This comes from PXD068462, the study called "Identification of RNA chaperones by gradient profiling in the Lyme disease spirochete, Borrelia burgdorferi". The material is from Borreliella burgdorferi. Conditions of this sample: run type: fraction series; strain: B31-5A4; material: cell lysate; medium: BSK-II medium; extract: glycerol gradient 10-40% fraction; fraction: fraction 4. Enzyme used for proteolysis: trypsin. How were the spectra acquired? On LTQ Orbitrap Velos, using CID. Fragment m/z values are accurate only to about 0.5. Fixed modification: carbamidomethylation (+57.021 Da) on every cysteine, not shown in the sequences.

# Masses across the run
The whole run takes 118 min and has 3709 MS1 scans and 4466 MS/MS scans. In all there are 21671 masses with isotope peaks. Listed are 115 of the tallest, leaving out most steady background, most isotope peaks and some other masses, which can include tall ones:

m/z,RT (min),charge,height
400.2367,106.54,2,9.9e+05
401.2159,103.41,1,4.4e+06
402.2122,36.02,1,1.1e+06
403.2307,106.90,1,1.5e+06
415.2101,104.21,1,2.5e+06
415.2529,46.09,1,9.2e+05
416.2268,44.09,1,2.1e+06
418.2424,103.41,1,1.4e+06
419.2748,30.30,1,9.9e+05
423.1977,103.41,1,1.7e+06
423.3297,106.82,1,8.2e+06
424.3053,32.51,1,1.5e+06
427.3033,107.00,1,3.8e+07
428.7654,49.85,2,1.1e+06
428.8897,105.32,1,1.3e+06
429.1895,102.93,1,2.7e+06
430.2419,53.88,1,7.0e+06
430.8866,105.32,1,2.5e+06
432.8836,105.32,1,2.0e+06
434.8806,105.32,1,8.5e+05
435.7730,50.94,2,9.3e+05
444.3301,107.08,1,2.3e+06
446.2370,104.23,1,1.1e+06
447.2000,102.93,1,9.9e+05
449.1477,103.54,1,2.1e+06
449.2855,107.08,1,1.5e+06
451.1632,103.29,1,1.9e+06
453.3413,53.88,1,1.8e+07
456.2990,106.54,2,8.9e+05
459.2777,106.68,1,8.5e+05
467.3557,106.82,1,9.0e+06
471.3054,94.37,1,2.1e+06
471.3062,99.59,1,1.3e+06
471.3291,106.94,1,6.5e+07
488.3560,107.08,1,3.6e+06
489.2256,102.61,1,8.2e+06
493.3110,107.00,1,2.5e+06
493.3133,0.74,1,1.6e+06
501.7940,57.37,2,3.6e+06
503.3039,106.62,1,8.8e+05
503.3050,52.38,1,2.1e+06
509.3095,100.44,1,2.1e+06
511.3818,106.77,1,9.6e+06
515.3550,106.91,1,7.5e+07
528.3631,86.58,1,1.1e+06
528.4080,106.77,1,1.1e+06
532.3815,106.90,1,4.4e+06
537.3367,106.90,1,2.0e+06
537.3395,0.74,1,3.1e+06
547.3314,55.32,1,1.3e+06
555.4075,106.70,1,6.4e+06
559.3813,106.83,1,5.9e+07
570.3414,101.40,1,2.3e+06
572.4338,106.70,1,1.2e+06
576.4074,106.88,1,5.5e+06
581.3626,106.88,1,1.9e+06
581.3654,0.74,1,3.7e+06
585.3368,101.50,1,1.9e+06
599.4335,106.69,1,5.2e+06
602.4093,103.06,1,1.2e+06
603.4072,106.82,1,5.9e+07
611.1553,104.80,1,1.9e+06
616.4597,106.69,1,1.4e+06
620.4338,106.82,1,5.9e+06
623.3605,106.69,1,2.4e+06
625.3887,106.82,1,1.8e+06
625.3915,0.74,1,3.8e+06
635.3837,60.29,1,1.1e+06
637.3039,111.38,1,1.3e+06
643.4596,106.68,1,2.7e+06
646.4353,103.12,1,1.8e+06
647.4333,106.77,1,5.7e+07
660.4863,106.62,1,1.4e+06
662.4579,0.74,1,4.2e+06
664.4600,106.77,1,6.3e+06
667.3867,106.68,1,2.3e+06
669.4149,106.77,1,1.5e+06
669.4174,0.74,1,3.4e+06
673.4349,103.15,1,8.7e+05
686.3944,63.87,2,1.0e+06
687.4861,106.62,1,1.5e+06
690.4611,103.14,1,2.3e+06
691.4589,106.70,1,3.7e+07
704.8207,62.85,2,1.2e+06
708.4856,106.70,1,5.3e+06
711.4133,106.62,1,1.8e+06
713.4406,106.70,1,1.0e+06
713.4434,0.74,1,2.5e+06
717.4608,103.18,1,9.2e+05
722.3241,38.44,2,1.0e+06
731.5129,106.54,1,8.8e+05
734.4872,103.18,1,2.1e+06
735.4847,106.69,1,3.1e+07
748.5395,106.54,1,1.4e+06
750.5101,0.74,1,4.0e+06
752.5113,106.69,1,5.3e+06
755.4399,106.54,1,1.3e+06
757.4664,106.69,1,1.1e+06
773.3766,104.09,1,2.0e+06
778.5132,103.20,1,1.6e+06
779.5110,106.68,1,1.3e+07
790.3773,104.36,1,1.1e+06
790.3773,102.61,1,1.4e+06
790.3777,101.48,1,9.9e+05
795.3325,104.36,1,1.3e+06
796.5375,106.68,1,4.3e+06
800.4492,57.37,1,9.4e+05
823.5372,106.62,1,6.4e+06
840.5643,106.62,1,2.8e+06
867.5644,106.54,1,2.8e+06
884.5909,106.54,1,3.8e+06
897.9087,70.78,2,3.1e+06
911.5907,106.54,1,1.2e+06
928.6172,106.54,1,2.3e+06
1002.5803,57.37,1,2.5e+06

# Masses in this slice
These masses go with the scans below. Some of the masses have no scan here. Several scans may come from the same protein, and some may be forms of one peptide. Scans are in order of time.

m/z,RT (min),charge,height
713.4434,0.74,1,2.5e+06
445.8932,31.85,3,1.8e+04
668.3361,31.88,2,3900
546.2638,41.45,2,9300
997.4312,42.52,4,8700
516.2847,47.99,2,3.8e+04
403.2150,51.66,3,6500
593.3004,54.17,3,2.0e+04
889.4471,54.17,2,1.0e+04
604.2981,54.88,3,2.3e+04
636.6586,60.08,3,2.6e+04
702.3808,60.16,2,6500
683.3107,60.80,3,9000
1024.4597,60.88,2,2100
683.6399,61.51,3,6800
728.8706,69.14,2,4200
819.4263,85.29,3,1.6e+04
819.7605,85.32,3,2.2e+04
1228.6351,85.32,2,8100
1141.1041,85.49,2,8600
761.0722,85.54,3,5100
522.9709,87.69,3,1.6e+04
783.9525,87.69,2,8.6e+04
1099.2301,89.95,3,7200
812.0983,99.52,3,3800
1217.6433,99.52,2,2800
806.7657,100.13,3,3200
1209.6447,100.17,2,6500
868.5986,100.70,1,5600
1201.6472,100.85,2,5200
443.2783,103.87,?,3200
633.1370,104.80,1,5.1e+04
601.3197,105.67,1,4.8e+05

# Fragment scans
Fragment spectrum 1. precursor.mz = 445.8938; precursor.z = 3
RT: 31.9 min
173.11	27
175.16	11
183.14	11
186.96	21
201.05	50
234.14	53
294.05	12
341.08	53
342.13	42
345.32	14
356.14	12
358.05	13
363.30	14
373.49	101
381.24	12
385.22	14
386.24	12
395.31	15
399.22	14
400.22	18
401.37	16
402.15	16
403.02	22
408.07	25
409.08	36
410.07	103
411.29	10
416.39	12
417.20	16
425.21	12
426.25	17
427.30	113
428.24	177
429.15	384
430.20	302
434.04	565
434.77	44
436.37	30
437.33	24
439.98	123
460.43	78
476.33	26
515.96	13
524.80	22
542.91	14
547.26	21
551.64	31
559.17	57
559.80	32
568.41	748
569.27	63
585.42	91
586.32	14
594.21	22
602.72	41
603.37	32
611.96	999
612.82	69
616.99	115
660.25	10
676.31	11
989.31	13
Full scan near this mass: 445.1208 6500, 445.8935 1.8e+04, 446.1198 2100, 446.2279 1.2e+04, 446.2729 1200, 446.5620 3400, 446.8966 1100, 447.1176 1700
Peaks accounted for: 234.14 y2 +SK, 476.33 y4 +IE, 547.26 y5 +A, 403.02 y7++ +KE, 460.43 y8++ +D, 524.80 y9++ +E, 568.41 y10++ +S, 611.96 y11++ +S, 201.05 b2 +IS, 173.11 a2, 439.98 p-H2O+++
Rank 1: ISSEDKEAIESK
Probability: 0.99
Next best: none
From: Chaperone protein DnaK (dnaK, P0C922)

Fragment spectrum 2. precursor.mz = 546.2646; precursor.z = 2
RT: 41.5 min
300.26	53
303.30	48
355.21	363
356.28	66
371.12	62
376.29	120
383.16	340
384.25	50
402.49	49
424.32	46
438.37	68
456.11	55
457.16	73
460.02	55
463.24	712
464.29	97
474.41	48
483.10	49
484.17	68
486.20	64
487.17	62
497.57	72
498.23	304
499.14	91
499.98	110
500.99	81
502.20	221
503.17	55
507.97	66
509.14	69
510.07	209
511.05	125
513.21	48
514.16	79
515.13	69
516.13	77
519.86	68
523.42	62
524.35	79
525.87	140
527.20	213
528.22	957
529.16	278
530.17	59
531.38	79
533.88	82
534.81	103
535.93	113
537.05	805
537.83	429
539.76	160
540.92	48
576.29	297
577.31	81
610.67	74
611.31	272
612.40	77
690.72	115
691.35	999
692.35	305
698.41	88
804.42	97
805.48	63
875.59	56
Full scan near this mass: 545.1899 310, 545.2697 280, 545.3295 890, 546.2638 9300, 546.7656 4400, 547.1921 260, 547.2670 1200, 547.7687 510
Peaks accounted for: 376.29 y3 +NDK, 463.24 y4 +S, 576.29 y5 +L, 691.35 y6 +D, 804.42 y7 +I, 383.16 b4-H2O, 498.23 b5-H2O, 611.31 b6-H2O, 698.41 b7-H2O, 537.05 p-H2O++, 384.25 b4-H2O isotope, 464.29 y4 isotope, 499.14 b5-H2O isotope, 577.31 y5 isotope, 612.40 b6-H2O isotope, 692.35 y6 isotope, 805.48 y7 isotope
Rank 1: ESAIDLSNDK
Probability: 0.99
Next best: none
From: Chaperone protein DnaK (dnaK, P0C922)

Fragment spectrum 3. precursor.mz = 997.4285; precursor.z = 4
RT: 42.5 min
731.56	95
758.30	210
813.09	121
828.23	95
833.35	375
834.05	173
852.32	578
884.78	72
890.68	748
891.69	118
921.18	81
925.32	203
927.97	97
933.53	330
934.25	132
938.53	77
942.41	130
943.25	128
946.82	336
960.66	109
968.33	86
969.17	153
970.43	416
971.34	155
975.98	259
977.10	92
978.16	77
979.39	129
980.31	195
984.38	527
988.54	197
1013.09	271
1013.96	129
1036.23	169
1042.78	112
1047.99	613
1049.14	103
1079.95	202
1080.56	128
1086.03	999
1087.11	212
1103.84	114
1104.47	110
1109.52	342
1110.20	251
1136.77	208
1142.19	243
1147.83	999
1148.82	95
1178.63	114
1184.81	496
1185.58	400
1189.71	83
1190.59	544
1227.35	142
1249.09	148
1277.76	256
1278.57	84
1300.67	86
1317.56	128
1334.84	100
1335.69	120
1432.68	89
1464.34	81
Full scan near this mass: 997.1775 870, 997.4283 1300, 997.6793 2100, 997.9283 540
Peaks accounted for: 813.09 y14++, 1036.23 y18++, 1136.77 y20++ +SN, 758.30 y20+++, 1249.09 y22++ +PQ, 833.35 y22+++, 1277.76 y23++ +G, 852.32 y23+++, 1334.84 y24++ +N, 1086.03 y29+++, 1109.52 y30+++ +A, 1147.83 y31+++ +N, 1190.59 y32+++ +Q, 1432.68 b13, 828.23 b8-H2O, 933.53 b9 or y25+++
Rank 1: DSSQQNAN(deam)SQQENGPQSNTSEEGKEADYEVVDEDKK picked at isotope +1
Probability: 0.50
Next best: none
From: Chaperone protein DnaK (dnaK, P0C922), if the peptide is right

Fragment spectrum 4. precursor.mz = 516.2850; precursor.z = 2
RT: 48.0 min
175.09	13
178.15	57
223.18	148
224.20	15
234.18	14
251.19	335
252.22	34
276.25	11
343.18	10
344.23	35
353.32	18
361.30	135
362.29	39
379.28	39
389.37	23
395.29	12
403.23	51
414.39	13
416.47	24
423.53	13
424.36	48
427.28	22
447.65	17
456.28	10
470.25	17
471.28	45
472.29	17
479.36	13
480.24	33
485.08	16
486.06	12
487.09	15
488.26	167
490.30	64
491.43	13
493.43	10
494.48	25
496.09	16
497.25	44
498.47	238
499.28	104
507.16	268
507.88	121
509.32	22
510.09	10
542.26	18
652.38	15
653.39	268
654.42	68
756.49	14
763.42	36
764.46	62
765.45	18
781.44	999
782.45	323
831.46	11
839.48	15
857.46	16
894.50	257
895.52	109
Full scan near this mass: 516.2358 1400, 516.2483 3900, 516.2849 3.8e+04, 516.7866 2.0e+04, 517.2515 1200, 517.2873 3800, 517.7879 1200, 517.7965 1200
Peaks accounted for: 389.37 y3 +LTR, 490.30 y4 +T, 653.39 y5 +Y, 781.44 y6 +Q, 894.50 y7 +L, 251.19 b2 +HL, 379.28 b3 +Q, 763.42 y6-H2O, 764.46 y6-NH3, 361.30 b3-H2O, 223.18 a2, 507.16 p-H2O++, 491.43 y4 isotope, 654.42 y5 isotope, 765.45 y6-NH3 isotope, 782.45 y6 isotope, 895.52 y7 isotope
Rank 1: HLQYTLTR
Probability: 0.99
Next best: none
From: Chaperone protein DnaK (dnaK, P0C922)

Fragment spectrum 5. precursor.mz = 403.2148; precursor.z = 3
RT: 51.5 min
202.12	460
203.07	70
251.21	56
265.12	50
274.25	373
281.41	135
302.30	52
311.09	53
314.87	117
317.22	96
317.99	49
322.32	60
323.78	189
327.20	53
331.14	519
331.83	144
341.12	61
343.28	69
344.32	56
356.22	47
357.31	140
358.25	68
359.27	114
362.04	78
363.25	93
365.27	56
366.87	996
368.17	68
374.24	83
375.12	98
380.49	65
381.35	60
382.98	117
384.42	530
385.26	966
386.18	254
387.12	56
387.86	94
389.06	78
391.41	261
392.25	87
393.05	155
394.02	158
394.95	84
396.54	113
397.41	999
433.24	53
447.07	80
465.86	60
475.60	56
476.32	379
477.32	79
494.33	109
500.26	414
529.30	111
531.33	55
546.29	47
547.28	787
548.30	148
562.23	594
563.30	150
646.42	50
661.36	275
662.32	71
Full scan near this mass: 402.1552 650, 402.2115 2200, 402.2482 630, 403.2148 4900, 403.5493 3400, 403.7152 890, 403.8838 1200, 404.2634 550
Peaks accounted for: 476.32 y4, 547.28 y5 +A, 274.25 y5++, 646.42 y6 +V, 323.78 y6++, 433.24 b3 +RFE, 562.23 b4 +E, 661.36 b5 +V, 331.14 b5++, 366.87 b6++ +A, 531.33 b9++ +SEI, 397.41 p-H2O+++, 477.32 y4 isotope, 548.30 y5 isotope, 563.30 b4 isotope, 662.32 b5 isotope
Rank 1: RFEEVASEIK
Probability: 0.98
Next best: none
From: Chaperone protein DnaK (dnaK, P0C922)

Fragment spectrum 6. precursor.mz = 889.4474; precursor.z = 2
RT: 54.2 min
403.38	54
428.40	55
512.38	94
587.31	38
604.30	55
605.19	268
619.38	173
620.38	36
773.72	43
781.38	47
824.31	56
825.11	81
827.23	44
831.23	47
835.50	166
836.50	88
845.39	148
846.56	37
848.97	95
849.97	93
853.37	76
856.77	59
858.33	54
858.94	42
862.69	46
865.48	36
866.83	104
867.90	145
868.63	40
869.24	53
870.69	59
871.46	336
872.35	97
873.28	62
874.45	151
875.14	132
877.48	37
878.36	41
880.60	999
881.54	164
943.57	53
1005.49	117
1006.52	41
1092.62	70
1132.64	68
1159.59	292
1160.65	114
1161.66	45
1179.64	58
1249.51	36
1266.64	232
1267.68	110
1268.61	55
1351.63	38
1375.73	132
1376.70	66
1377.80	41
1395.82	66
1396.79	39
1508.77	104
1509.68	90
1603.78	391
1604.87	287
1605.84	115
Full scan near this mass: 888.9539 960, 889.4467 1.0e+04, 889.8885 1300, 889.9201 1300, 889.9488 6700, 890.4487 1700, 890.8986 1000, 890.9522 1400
Peaks accounted for: 403.38 y3 +IDR, 619.38 y5 +SE, 835.50 y7 +SE, 1005.49 y9 +GL, 1092.62 y10 +S, 1179.64 y11 +S, 1266.64 y12 +S, 1395.82 y13 +E, 1508.77 y14 +I, 512.38 b4, 943.57 b9, 1159.59 b11 +SE, 1375.73 b13 +SE, 1603.78 b15 +ID, 880.60 p-H2O++, 620.38 y5 isotope, 836.50 y7 isotope, 1006.52 y9 isotope, 1160.65 b11 isotope, 1267.68 y12 isotope, 1376.70 b13 isotope, 1396.79 y13 isotope, 1509.68 y14 isotope, 1604.87 b15 isotope
Rank 1: IRIESSSGLSESEIDR
Probability: 0.99
Next best: none
From: Chaperone protein DnaK (dnaK, P0C922)

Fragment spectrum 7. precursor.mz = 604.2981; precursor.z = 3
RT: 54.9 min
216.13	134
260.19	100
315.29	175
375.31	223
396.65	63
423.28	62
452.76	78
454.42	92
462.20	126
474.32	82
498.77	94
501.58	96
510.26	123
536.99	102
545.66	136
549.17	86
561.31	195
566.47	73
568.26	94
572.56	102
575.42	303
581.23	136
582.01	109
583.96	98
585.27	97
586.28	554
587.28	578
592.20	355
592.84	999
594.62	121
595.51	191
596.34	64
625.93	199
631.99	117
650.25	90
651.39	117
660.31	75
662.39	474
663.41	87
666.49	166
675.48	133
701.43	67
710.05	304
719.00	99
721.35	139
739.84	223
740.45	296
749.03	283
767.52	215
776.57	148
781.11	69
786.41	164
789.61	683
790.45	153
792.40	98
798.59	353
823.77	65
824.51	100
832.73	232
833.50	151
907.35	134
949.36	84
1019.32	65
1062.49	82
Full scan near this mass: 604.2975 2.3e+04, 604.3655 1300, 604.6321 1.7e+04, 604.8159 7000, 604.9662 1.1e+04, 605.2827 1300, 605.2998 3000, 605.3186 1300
Peaks accounted for: 260.19 y2 +IK, 375.31 y3 +D, 474.32 y4 +V, 561.31 y5 +S, 662.39 y6 +T, 790.45 y7 +Q, 452.76 y8++ +N, 510.26 y9++ +D, 545.66 y10++ +A, 581.23 y11++ +A, 631.99 y12++ +T, 675.48 y13++ +S, 749.03 y14++ +F, 798.59 y15++ +V, 216.13 b2 +SQ, 315.29 b3 +V, 462.20 b4 +F, 650.25 b6 +ST, 721.35 b7 +A, 792.40 b8 +A, 396.65 b8++, 907.35 b9 +D, 454.42 b9++, 575.42 b11++ +NQ, 625.93 b12++ +T, 719.00 b14++ +SV, 776.57 b15++ +D, 789.61 y15-H2O++, 566.47 b11-H2O++, 660.31 b13-H2O++, 710.05 b14-H2O++, 767.52 b15-H2O++, 823.77 b16-H2O++, 663.41 y6 isotope
Rank 1: SQVFSTAADNQTSVDIK
Probability: 0.99
Next best: none
From: Chaperone protein DnaK (dnaK, P0C922)

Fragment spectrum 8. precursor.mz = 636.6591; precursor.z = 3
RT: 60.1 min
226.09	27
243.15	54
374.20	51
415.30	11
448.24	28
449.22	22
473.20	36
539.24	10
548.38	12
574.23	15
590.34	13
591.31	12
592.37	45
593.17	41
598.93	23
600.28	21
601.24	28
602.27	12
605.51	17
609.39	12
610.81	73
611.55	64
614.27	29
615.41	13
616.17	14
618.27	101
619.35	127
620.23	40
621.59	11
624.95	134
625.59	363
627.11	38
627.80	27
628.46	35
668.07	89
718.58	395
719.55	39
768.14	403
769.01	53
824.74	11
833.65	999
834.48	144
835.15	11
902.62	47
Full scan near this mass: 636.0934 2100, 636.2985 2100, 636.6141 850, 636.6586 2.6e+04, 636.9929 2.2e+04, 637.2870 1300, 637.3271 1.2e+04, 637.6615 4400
Peaks accounted for: 610.81 y10++, 668.07 y11++ +N, 718.58 y12++ +T, 768.14 y13++ +V, 833.65 y14++ +M, 243.15 b2 +NQ, 374.20 b3 +M, 473.20 b4 +V, 226.09 b2-NH3
Rank 1: NQMVTNPENTIYSIKR
Probability: 0.90
Next best: none
From: Chaperone protein DnaK (dnaK, P0C922)

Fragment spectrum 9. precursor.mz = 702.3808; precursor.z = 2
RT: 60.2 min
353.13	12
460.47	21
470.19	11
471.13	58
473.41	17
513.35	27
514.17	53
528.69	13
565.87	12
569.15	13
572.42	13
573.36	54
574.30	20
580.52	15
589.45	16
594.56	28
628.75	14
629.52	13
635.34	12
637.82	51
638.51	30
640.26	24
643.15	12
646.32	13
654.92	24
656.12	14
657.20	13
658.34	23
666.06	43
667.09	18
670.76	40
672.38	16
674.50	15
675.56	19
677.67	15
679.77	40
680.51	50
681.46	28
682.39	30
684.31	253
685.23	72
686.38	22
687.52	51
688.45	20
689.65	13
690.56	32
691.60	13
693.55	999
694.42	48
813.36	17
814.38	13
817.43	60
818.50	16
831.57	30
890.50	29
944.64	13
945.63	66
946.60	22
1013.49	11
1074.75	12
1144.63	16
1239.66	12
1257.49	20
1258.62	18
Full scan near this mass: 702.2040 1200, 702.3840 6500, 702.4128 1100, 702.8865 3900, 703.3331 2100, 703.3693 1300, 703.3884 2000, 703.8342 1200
Peaks accounted for: 460.47 y4, 573.36 y5 +I, 817.43 y7 +ED, 945.63 y8 +K, 594.56 y10++ +LE, 637.82 y11++ +S, 831.57 b7, 693.55 p-H2O++, 574.30 y5 isotope, 818.50 y7 isotope, 946.60 y8 isotope
Rank 1: ESLEKEDISLIK
Probability: 0.90
Next best: none
From: Chaperone protein DnaK (dnaK, P0C922)

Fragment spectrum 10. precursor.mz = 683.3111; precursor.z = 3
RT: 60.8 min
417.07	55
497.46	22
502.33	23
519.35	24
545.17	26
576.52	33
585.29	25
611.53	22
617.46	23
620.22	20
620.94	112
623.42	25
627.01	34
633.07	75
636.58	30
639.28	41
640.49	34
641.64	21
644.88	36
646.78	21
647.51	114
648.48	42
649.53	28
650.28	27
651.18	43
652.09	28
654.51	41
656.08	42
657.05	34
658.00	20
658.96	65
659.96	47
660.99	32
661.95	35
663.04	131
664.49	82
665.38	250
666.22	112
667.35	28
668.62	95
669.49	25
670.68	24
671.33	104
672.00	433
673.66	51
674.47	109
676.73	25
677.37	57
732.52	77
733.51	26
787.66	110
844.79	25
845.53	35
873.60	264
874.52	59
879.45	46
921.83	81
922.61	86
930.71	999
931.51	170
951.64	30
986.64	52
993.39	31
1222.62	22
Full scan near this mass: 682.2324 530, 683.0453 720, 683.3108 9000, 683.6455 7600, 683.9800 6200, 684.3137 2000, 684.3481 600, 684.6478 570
Peaks accounted for: 502.33 y4, 617.46 y5 +D, 732.52 y6 +D, 879.45 y7 +F, 993.39 y8 +N, 1222.62 y11 +GGD, 668.62 y12++ +L, 787.66 y14++ +TH, 873.60 y16++ +GD, 930.71 y17++ +N, 620.94 y17+++, 585.29 b12++, 658.96 b13++ +F, 951.64 b18++, 921.83 y17-H2O++ or y17-NH3++, 733.51 y6 isotope
Rank 1: STNGDTHLGGDNFDDEIIK
Probability: 0.99
Next best: none
From: Chaperone protein DnaK (dnaK, P0C922)

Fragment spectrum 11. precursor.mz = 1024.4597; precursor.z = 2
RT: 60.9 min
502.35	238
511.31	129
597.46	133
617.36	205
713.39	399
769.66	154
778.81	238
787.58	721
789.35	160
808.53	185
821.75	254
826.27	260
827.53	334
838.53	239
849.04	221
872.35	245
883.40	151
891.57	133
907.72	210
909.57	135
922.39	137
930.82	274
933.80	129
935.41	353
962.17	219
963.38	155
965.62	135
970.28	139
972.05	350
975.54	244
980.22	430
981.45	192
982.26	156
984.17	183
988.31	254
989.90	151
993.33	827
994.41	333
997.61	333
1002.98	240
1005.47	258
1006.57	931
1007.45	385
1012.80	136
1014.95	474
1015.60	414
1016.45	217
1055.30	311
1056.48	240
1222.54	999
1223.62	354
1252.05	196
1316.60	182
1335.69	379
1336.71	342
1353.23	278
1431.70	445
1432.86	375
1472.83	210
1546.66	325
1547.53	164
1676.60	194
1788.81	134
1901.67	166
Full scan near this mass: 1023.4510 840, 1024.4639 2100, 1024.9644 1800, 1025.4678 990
The same neutral mass as scan 10, in a different charge state and at about the same time. The peaks in common include scan 10's y4, y5, y8, y11, y14++ and y17++.
Peaks accounted for: 502.35 y4, 617.36 y5 +D, 993.33 y8 +NFD, 1222.54 y11 +GGD, 1335.69 y12 +L, 1472.83 y13 +H, 787.58 y14++ +T, 930.82 y17++ +NGD, 713.39 b7, 826.27 b8 +L, 883.40 b9 +G, 1055.30 b11 +GD, 1316.60 b13 +NF, 1431.70 b14 +D, 1546.66 b15 +D, 838.53 b16++ +E, 1788.81 b17 +I, 1901.67 b18 +I, 975.54 y8-H2O, 808.53 b8-H2O, 922.39 b10-H2O, 1015.60 p-H2O++, 994.41 y8 isotope, 1056.48 b11 isotope, 1223.62 y11 isotope, 1336.71 y12 isotope, 1432.86 b14 isotope, 1547.53 b15 isotope
Rank 1: STNGDTHLGGDNFDDEIIK
Probability: 0.99
Next best: none
From: Chaperone protein DnaK (dnaK, P0C922)

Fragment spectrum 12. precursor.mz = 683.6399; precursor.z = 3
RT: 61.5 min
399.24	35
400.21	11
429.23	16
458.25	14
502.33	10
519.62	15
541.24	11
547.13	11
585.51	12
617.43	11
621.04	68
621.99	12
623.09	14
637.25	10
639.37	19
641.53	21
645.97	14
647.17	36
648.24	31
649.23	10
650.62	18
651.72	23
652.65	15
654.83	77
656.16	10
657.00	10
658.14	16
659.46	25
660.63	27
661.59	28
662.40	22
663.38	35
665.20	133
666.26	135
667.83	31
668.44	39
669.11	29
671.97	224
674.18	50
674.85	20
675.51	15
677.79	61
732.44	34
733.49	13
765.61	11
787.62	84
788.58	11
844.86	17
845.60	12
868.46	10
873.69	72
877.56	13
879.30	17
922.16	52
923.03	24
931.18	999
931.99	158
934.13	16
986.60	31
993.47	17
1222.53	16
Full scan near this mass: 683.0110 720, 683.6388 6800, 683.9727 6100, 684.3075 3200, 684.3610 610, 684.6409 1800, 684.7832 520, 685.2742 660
Against scan 10, this peptide measures about 0.99 Da heavier. Recurring here: scan 10's y6, y12++, y14++, y16++, y17++ and y17+++.
Peaks accounted for: 732.44 y6, 668.44 y12++, 787.62 y14++ +TH, 873.69 y16++ +GD, 931.18 y17++ +N(deam), 621.04 y17+++, 654.83 y18+++ +T, 677.79 p-H2O+++, 733.49 y6 isotope
Rank 1: STN(deam)GDTHLGGDNFDDEIIK
Probability: 0.90
Next best: none
From: Chaperone protein DnaK (dnaK, P0C922)

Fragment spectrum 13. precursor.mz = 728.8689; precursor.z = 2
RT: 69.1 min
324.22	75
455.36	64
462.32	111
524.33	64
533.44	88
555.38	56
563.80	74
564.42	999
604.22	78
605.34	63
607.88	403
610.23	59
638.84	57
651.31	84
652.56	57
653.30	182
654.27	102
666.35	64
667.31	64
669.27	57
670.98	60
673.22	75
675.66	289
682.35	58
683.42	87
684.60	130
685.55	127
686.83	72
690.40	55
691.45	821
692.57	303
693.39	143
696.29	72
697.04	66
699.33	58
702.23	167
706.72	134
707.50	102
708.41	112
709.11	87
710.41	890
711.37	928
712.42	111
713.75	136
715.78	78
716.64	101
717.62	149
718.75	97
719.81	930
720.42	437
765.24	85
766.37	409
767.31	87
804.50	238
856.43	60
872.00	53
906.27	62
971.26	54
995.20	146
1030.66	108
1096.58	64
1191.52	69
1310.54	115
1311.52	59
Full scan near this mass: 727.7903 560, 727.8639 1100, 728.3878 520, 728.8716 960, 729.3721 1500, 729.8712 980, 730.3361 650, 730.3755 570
Peaks accounted for: 462.32 y4, 533.44 y5 +A, 691.45 y7 +SA, 804.50 y8 +I, 1030.66 y10 +PE, 564.42 y11++ +P, 607.88 y12++ +S, 524.33 b5, 653.30 b6 +E, 766.37 b7 +I, 1096.58 b11, 1310.54 b13 +LT, 555.38 y11-H2O++, 1191.52 b12-H2O, 719.81 p-H2O++, 654.27 b6 isotope, 692.57 y7 isotope, 767.31 b7 isotope, 1311.52 b13 isotope
Rank 1: (pyro)-QMSPPEISAATLTK
Probability: 0.99
Next best: none
From: Chaperone protein DnaK (dnaK, P0C922)

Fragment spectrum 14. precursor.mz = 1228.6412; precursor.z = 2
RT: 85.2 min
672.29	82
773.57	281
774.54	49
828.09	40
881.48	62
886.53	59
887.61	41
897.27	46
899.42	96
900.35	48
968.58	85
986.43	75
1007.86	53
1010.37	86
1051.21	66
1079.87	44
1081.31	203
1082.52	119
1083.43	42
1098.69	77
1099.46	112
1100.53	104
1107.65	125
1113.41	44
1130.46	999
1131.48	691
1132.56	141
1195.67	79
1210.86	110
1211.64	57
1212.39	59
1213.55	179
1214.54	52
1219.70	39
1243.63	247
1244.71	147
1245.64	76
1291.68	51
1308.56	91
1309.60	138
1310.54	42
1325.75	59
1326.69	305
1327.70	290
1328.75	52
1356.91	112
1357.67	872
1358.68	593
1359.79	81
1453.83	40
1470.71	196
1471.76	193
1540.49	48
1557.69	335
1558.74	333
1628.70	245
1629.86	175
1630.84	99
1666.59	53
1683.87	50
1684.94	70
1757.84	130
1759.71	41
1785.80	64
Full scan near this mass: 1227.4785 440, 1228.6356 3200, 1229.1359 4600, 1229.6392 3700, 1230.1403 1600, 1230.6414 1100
Peaks accounted for: 672.29 y7, 886.53 y9 +IT, 1130.46 y11 +PF, 1243.63 y12 +L, 1357.67 y13 +N, 1470.71 y14 +I, 1557.69 y15 +S, 1628.70 y16 +A, 1757.84 y17 +E, 1051.21 y21++, 1107.65 y22++ +L, 899.42 b9, 986.43 b10 +S, 1099.46 b11 +I, 1213.55 b12 +N, 1326.69 b13 +L, 1683.87 b16 +PFI, 1113.41 y11-NH3, 1453.83 y14-NH3, 881.48 b9-H2O, 1195.67 b12-H2O, 1308.56 b13-H2O, 1309.60 b13-NH3, 1219.70 p-H2O++, 887.61 y9 isotope, 900.35 b9 isotope, 1131.48 y11 isotope, 1214.54 b12 isotope, 1244.71 y12 isotope, 1310.54 b13-NH3 isotope, 1327.70 b13 isotope, 1358.68 y13 isotope, 1471.76 y14 isotope, 1558.74 y15 isotope, 1629.86 y16 isotope
Rank 1: IELSGAQEASINLPFITADANGPK
Probability: 0.99
Next best: none
From: Chaperone protein DnaK (dnaK, P0C922)

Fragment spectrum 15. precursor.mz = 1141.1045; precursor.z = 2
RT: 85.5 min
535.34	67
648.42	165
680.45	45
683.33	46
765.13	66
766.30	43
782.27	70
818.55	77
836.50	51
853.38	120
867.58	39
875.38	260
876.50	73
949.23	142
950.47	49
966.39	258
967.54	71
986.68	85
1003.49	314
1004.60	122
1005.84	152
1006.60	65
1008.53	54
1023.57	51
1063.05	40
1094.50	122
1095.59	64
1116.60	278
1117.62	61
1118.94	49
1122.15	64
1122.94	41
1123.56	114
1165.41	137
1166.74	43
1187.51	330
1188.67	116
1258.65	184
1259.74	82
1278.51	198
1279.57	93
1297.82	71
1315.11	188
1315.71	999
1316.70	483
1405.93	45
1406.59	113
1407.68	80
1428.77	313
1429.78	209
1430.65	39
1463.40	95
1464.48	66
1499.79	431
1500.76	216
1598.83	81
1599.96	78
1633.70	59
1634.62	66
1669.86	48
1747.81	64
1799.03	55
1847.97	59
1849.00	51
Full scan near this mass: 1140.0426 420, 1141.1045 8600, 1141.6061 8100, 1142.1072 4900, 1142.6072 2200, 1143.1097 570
Peaks accounted for: 535.34 y5, 648.42 y6 +L, 818.55 y8 +GI, 875.38 y9 +G, 1003.49 y10 +Q, 1116.60 y11 +I, 1187.51 y12 +A, 1258.65 y13 +A, 1315.71 y14 +G, 1428.77 y15 +I, 1499.79 y16 +A, 1598.83 y17 +V, 1669.86 y18 +A, 1799.03 y19 +E, 1005.84 y21++ +PD, 1063.05 y22++ +N, 683.33 b7, 782.27 b8 +V, 853.38 b9 +A, 966.39 b10 +I, 1023.57 b11 +G, 1094.50 b12 +A, 1165.41 b13 +A, 1278.51 b14 +I, 1406.59 b15 +Q, 1633.70 b18 +GGI, 1847.97 b20 +LT, 876.50 y9 isotope, 967.54 b10 isotope, 1004.60 y10 isotope, 1095.59 b12 isotope, 1117.62 y11 isotope, 1188.67 y12 isotope, 1259.74 y13 isotope, 1279.57 b14 isotope, 1316.70 y14 isotope, 1407.68 b15 isotope, 1429.78 y15 isotope, 1500.76 y16 isotope, 1599.96 y17 isotope, 1634.62 b18 isotope, 1849.00 b20 isotope
Rank 1: GVNPDEAVAIGAAIQGGILTGETK
Probability: 0.99
Next best: none
From: Chaperone protein DnaK (dnaK, P0C922)

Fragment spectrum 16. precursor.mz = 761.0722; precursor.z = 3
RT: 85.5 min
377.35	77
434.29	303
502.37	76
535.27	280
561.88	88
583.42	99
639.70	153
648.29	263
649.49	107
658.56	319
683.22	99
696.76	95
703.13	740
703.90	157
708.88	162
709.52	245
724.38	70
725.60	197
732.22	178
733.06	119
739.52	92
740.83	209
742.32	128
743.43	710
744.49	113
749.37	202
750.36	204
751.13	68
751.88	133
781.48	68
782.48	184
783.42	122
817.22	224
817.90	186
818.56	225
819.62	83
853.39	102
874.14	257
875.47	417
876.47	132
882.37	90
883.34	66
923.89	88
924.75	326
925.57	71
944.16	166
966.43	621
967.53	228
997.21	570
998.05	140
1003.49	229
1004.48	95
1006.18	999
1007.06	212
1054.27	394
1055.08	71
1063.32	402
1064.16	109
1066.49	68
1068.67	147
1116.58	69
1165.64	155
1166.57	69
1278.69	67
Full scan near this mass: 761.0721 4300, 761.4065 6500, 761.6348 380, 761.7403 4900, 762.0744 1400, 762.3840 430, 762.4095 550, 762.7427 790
Same neutral mass as scan 15, in a different charge state and at about the same time. The peaks in common include that scan's y5, y6, y8, y9, y10, y11, y21++ and y22++.
Peaks accounted for: 377.35 y3 +ETK, 434.29 y4 +G, 535.27 y5 +T, 648.29 y6 +L, 818.56 y8 +GI, 875.47 y9 +G, 1003.49 y10 +Q, 502.37 y10++, 1116.58 y11 +I, 658.56 y14++ +GAA, 750.36 y16++ +AI, 1006.18 y21++, 1063.32 y22++ +N, 683.22 b7, 782.48 b8 +V, 853.39 b9 +A, 966.43 b10 +I, 1165.64 b13 +GAA, 583.42 b13++, 1278.69 b14 +I, 639.70 b14++, 732.22 b16++ +QG, 817.90 b18++ +GI, 874.14 b19++ +L, 924.75 b20++ +T, 743.43 y7-H2O, 997.21 y21-H2O++, 751.88 b17-H2O++, 944.16 b21-H2O++, 1066.49 a12, 744.49 y7-H2O isotope, 819.62 y8 isotope, 876.47 y9 isotope, 967.53 b10 isotope, 1004.48 y10 isotope, 1166.57 b13 isotope
Rank 1: GVNPDEAVAIGAAIQGGILTGETK
Probability: 0.99
Next best: none
From: Chaperone protein DnaK (dnaK, P0C922)

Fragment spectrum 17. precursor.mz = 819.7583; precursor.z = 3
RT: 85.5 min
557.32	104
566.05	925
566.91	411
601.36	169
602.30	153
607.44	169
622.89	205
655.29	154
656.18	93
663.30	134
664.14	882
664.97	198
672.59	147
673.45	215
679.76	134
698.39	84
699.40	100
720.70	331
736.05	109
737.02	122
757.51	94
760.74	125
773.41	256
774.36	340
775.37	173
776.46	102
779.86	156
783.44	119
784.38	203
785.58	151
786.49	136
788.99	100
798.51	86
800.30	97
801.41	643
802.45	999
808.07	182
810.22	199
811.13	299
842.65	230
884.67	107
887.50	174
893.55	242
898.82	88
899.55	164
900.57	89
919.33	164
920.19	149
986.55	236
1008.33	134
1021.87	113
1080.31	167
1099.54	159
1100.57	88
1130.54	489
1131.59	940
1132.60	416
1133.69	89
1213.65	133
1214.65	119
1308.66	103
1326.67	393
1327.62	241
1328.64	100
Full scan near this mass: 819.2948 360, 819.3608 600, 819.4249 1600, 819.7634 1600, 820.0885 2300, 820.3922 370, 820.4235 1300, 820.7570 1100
Relative to scan 14, the neutral mass is about 0.99 Da heavier. Recurring here: that scan's b9, b10, b12 and b13.
Peaks accounted for: 602.30 y6, 673.45 y7 +A, 774.36 y8 +T, 887.50 y9 +I, 1131.59 y11 +PF, 622.89 y12++ +L, 779.86 y15++ +SIN, 1008.33 y20++, 699.40 b7, 899.55 b9 +EA, 986.55 b10 +S, 1213.65 b12 +IN, 607.44 b12++, 1326.67 b13 +L, 664.14 b13++, 842.65 b16++ +PFI, 775.37 y8 isotope, 900.57 b9 isotope, 1132.60 y11 isotope, 1214.65 b12 isotope, 1327.62 b13 isotope
Rank 1: IELSGAQEASINLPFITADAN(deam)GPK
Probability: 0.75
Next best: none
From: Chaperone protein DnaK (dnaK, P0C922), if the peptide is right

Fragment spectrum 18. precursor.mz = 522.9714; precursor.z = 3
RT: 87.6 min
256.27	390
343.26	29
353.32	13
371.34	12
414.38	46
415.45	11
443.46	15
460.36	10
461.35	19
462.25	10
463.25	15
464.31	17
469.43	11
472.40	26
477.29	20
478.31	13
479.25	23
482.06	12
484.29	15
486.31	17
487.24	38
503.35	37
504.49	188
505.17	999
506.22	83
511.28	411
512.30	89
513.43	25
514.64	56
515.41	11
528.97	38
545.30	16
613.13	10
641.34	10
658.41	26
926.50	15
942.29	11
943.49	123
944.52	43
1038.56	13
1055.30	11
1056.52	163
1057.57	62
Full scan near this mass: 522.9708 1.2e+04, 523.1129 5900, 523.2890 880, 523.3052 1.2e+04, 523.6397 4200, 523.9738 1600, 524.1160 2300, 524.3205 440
Peaks accounted for: 343.26 y3 +APR, 414.38 y4 +A, 511.28 y5 +P, 658.41 b6, 943.49 b9 +LDG, 472.40 b9++, 1056.52 b10 +I, 528.97 b10++, 256.27 a3 or y5++, 415.45 y4 isotope, 512.30 y5 isotope, 944.52 b9 isotope, 1057.57 b10 isotope
Rank 1: ILGNFILDGIPAAPR
Probability: 0.90
Next best: none
From: Chaperone protein DnaK (dnaK, P0C922)

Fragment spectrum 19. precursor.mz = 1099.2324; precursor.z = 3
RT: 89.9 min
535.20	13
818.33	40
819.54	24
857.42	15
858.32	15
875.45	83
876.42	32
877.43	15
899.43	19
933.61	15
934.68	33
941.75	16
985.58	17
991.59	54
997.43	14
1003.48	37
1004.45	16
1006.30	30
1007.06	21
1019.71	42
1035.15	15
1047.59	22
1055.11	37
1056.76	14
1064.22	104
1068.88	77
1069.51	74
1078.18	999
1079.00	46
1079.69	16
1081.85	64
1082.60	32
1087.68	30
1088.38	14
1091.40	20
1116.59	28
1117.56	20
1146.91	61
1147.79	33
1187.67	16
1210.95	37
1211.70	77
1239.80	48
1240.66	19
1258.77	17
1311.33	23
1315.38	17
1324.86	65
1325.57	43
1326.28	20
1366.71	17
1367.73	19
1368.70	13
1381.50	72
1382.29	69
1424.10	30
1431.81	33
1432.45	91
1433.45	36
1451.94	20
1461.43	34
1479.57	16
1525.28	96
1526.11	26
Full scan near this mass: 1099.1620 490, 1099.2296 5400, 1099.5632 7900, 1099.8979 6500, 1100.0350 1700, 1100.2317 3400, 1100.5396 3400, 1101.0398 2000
Relative to scan 16, this peptide measures about 1014.48 Da heavier. Shared peaks include that scan's y8, y9, y10 and y11. Moved by the same mass, divided by the ion's charge: that scan's b14++ to 1146.91 (b23++ here), b16++ to 1239.80 (b25++ here), b18++ to 1324.86 (b27++ here), b20++ to 1431.81 (b29++ here).
Peaks accounted for: 818.33 y8, 875.45 y9 +G, 1003.48 y10 +Q, 1116.59 y11 +I, 1432.45 y29++, 1019.71 b20++, 1146.91 b23++ +AAI, 1210.95 b24++ +Q, 1239.80 b25++ +G, 1324.86 b27++ +GI, 1431.81 b29++ +LT, 876.42 y9 isotope, 1004.45 y10 isotope, 1117.56 y11 isotope
Rank 1: DIFGQDPNKGVNPDEAVAIGAAIQGGILTGETK
Probability: 0.90
Next best: none
From: Chaperone protein DnaK (dnaK, P0C922)

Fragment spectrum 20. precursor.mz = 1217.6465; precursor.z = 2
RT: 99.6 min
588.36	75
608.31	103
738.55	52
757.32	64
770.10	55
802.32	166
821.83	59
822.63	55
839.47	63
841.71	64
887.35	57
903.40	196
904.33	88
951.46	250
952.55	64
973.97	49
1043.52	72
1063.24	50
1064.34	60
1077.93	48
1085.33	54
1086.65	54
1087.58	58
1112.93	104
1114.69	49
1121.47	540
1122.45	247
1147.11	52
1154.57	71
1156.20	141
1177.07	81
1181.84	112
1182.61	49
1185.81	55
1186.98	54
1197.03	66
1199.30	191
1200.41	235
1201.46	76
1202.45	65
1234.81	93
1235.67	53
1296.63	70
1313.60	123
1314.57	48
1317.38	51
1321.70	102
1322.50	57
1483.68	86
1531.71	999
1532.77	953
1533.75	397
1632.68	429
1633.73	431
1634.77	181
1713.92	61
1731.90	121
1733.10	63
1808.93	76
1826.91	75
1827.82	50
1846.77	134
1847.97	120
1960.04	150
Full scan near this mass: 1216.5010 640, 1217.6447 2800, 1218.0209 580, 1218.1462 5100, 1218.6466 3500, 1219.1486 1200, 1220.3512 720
Peaks accounted for: 608.31 y6, 951.46 y9 +ETL, 1064.34 y10 +I, 1121.47 y11 +G, 1234.81 y12 +L, 1321.70 y13 +S, 1531.71 y15 +PL, 1632.68 y16 +T, 1731.90 y17 +V, 1846.77 y18 +D, 1960.04 y19 +L, 1086.65 y21++ +VL, 588.36 b5, 802.32 b7 +DV, 903.40 b8 +T, 1200.41 b11 +PLS, 1313.60 b12 +L, 1483.68 b14 +GI, 1826.91 b17 +ETL, 1808.93 b17-H2O, 904.33 b8 isotope, 952.55 y9 isotope, 1122.45 y11 isotope, 1201.46 b11 isotope, 1235.67 y12 isotope, 1314.57 b12 isotope, 1532.77 y15 isotope, 1633.73 y16 isotope, 1827.82 b17 isotope
Rank 1: DM(ox)VLLDVTPLSLGIETLGGVM(ox)TK
Probability: 0.99
Next best: none
From: Chaperone protein DnaK (dnaK, P0C922)

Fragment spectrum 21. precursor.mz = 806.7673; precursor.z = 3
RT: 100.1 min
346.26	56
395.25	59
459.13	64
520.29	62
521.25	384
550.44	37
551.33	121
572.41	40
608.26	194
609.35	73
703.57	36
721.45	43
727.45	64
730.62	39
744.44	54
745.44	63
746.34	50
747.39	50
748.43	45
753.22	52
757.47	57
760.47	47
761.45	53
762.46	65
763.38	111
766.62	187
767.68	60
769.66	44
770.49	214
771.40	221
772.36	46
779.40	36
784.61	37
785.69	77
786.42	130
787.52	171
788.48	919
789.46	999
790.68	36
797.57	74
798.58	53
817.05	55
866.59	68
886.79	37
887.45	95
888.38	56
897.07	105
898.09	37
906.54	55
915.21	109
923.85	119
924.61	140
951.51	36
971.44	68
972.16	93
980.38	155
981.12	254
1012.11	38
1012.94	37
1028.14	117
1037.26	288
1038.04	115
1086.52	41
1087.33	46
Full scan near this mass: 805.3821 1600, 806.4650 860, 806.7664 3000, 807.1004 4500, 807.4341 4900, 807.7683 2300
Compared with scan 20, this peptide measures about 16.00 Da lighter. Shared peaks include scan 20's y6 and y9. Moved by the same mass: that scan's b5 to 572.41, b7 to 786.42, b8 to 887.45.
Peaks accounted for: 395.25 y3 +M(ox)TK, 551.33 y5 +GV, 608.26 y6 +G, 721.45 y7 +L, 951.51 y9 +ET, 766.62 y15++, 817.05 y16++ +T, 866.59 y17++ +V, 923.85 y18++ +D, 980.38 y19++ +L, 1037.26 y20++ +L, 346.26 b3 +DMV, 459.13 b4 +L, 572.41 b5 +L, 786.42 b7 +DV, 887.45 b8 +T, 915.21 y18-H2O++, 1028.14 y20-H2O++, 897.07 b17-H2O++, 609.35 y6 isotope, 888.38 b8 isotope
Rank 1: DMVLLDVTPLSLGIETLGGVM(ox)TK
Probability: 0.99
Next best: none
From: Chaperone protein DnaK (dnaK, P0C922)

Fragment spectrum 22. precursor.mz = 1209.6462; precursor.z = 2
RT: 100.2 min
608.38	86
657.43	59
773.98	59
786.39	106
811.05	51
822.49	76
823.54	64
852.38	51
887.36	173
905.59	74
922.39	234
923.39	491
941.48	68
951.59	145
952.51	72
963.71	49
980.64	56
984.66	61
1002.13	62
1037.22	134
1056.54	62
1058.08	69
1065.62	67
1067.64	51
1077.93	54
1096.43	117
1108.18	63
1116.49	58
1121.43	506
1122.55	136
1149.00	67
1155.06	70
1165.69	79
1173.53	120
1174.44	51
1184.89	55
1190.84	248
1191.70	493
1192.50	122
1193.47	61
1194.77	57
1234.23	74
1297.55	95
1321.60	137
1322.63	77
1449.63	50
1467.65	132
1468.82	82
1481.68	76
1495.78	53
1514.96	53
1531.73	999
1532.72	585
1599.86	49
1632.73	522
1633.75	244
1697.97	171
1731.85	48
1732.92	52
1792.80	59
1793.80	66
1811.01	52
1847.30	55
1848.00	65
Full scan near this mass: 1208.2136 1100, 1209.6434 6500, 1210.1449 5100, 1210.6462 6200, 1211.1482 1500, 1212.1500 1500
The same neutral mass as scan 21, at another charge and at about the same time. The peaks in common include scan 21's b7, b8, y6, y9, y19++ and y20++.
Peaks accounted for: 608.38 y6, 822.49 y8 +TL, 951.59 y9 +E, 1121.43 y11 +GI, 1321.60 y13 +SL, 1531.73 y15 +PL, 1632.73 y16 +T, 1731.85 y17 +V, 980.64 y19++ +LD, 1037.22 y20++ +L, 786.39 b7, 887.36 b8 +T, 1297.55 b12, 1467.65 b14 +GI, 1697.97 b16 +ET, 1811.01 b17 +L, 1449.63 b14-H2O, 1792.80 b17-H2O, 952.51 y9 isotope, 1122.55 y11 isotope, 1322.63 y13 isotope, 1468.82 b14 isotope, 1532.72 y15 isotope, 1633.75 y16 isotope, 1732.92 y17 isotope, 1793.80 b17-H2O isotope
Rank 1: DMVLLDVTPLSLGIETLGGVM(ox)TK
Probability: 0.99
Next best: none
From: Chaperone protein DnaK (dnaK, P0C922)

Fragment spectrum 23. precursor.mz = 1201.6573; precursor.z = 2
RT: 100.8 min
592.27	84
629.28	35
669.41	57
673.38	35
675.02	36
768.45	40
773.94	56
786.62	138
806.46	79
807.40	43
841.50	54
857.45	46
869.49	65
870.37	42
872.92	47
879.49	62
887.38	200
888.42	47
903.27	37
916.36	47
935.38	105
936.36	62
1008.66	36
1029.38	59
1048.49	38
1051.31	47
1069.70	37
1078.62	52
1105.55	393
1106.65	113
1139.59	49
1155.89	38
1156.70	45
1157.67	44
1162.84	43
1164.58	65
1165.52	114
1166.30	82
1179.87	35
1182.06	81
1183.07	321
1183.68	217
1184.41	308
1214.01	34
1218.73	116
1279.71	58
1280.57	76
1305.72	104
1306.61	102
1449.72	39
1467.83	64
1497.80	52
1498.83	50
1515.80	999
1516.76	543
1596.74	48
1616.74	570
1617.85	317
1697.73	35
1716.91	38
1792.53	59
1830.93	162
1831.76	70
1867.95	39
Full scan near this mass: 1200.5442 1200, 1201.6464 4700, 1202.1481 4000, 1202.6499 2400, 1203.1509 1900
Compared with scan 22, this peptide measures about 15.98 Da lighter. The peaks in common include that scan's b7, b8 and b14. Moved by the same mass: scan 22's y6 to 592.27, y8 to 806.46, y9 to 935.38, y11 to 1105.55, y13 to 1305.72.
Peaks accounted for: 592.27 y6, 806.46 y8 +TL, 935.38 y9 +E, 1048.49 y10 +I, 1105.55 y11 +G, 1218.73 y12 +L, 1305.72 y13 +S, 1515.80 y15 +PL, 1616.74 y16 +T, 1830.93 y18 +DV, 1078.62 y21++ +VLL, 786.62 b7, 887.38 b8 +T, 1184.41 b11 +PLS, 1467.83 b14 +LGI, 1596.74 b15 +E, 1867.95 b18 +TLG, 1497.80 y15-H2O, 669.41 b6-H2O, 768.45 b7-H2O, 869.49 b8-H2O, 1279.71 b12-H2O, 1449.72 b14-H2O, 807.40 y8 isotope, 870.37 b8-H2O isotope, 888.42 b8 isotope, 936.36 y9 isotope, 1106.65 y11 isotope, 1306.61 y13 isotope, 1516.76 y15 isotope, 1617.85 y16 isotope, 1831.76 y18 isotope
Rank 1: DMVLLDVTPLSLGIETLGGVMTK
Probability: 0.90
Next best: none
From: Chaperone protein DnaK (dnaK, P0C922)

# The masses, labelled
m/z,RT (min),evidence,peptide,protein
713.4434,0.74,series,"likely a PEG-type polymer or detergent, in a series with steps of C2H4O",-
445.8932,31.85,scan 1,ISSEDKEAIESK,dnaK
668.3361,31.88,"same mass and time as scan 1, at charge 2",ISSEDKEAIESK,dnaK
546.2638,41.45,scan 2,ESAIDLSNDK,dnaK
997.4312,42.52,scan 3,DSSQQNAN(deam)SQQENGPQSNTSEEGKEADYEVVDEDKK picked at isotope +1 (uncertain),"dnaK, if the peptide is right"
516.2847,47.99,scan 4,HLQYTLTR,dnaK
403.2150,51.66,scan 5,RFEEVASEIK,dnaK
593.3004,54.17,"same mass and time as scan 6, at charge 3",IRIESSSGLSESEIDR,dnaK
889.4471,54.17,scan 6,IRIESSSGLSESEIDR,dnaK
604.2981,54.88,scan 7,SQVFSTAADNQTSVDIK,dnaK
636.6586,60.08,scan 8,NQMVTNPENTIYSIKR,dnaK
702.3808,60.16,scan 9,ESLEKEDISLIK,dnaK
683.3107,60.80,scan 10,STNGDTHLGGDNFDDEIIK,dnaK
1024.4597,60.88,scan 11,STNGDTHLGGDNFDDEIIK,dnaK
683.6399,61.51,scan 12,STN(deam)GDTHLGGDNFDDEIIK,dnaK
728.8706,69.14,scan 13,(pyro)-QMSPPEISAATLTK,dnaK
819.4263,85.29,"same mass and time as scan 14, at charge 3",IELSGAQEASINLPFITADANGPK,dnaK
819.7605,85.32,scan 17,IELSGAQEASINLPFITADAN(deam)GPK (uncertain),"dnaK, if the peptide is right"
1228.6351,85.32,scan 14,IELSGAQEASINLPFITADANGPK,dnaK
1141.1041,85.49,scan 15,GVNPDEAVAIGAAIQGGILTGETK,dnaK
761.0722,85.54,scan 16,GVNPDEAVAIGAAIQGGILTGETK,dnaK
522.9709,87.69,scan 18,ILGNFILDGIPAAPR,dnaK
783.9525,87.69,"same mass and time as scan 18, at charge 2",ILGNFILDGIPAAPR,dnaK
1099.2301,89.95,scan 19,DIFGQDPNKGVNPDEAVAIGAAIQGGILTGETK,dnaK
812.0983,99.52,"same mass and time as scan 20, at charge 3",DM(ox)VLLDVTPLSLGIETLGGVM(ox)TK,dnaK
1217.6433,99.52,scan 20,DM(ox)VLLDVTPLSLGIETLGGVM(ox)TK,dnaK
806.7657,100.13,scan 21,DMVLLDVTPLSLGIETLGGVM(ox)TK,dnaK
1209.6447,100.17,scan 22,DMVLLDVTPLSLGIETLGGVM(ox)TK,dnaK
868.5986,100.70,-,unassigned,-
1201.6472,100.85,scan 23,DMVLLDVTPLSLGIETLGGVMTK,dnaK
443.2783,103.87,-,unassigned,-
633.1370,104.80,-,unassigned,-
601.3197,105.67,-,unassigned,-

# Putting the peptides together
- Scans 1, 2, 4, 5, 6, 7, 8, 9, 10, 11, 12, 13, 14, 15, 16, 18, 19, 20, 21, 22 and 23: 15 peptides of Chaperone protein DnaK (dnaK, P0C922). These scans cover residues 56-71, 76-85, 109-122, 215-233, 242-251, 266-297, 350-405, 418-434, 448-462, 494-509, 552-563 and 569-580 of its 635 residues. Scans 3 and 17 may belong here too.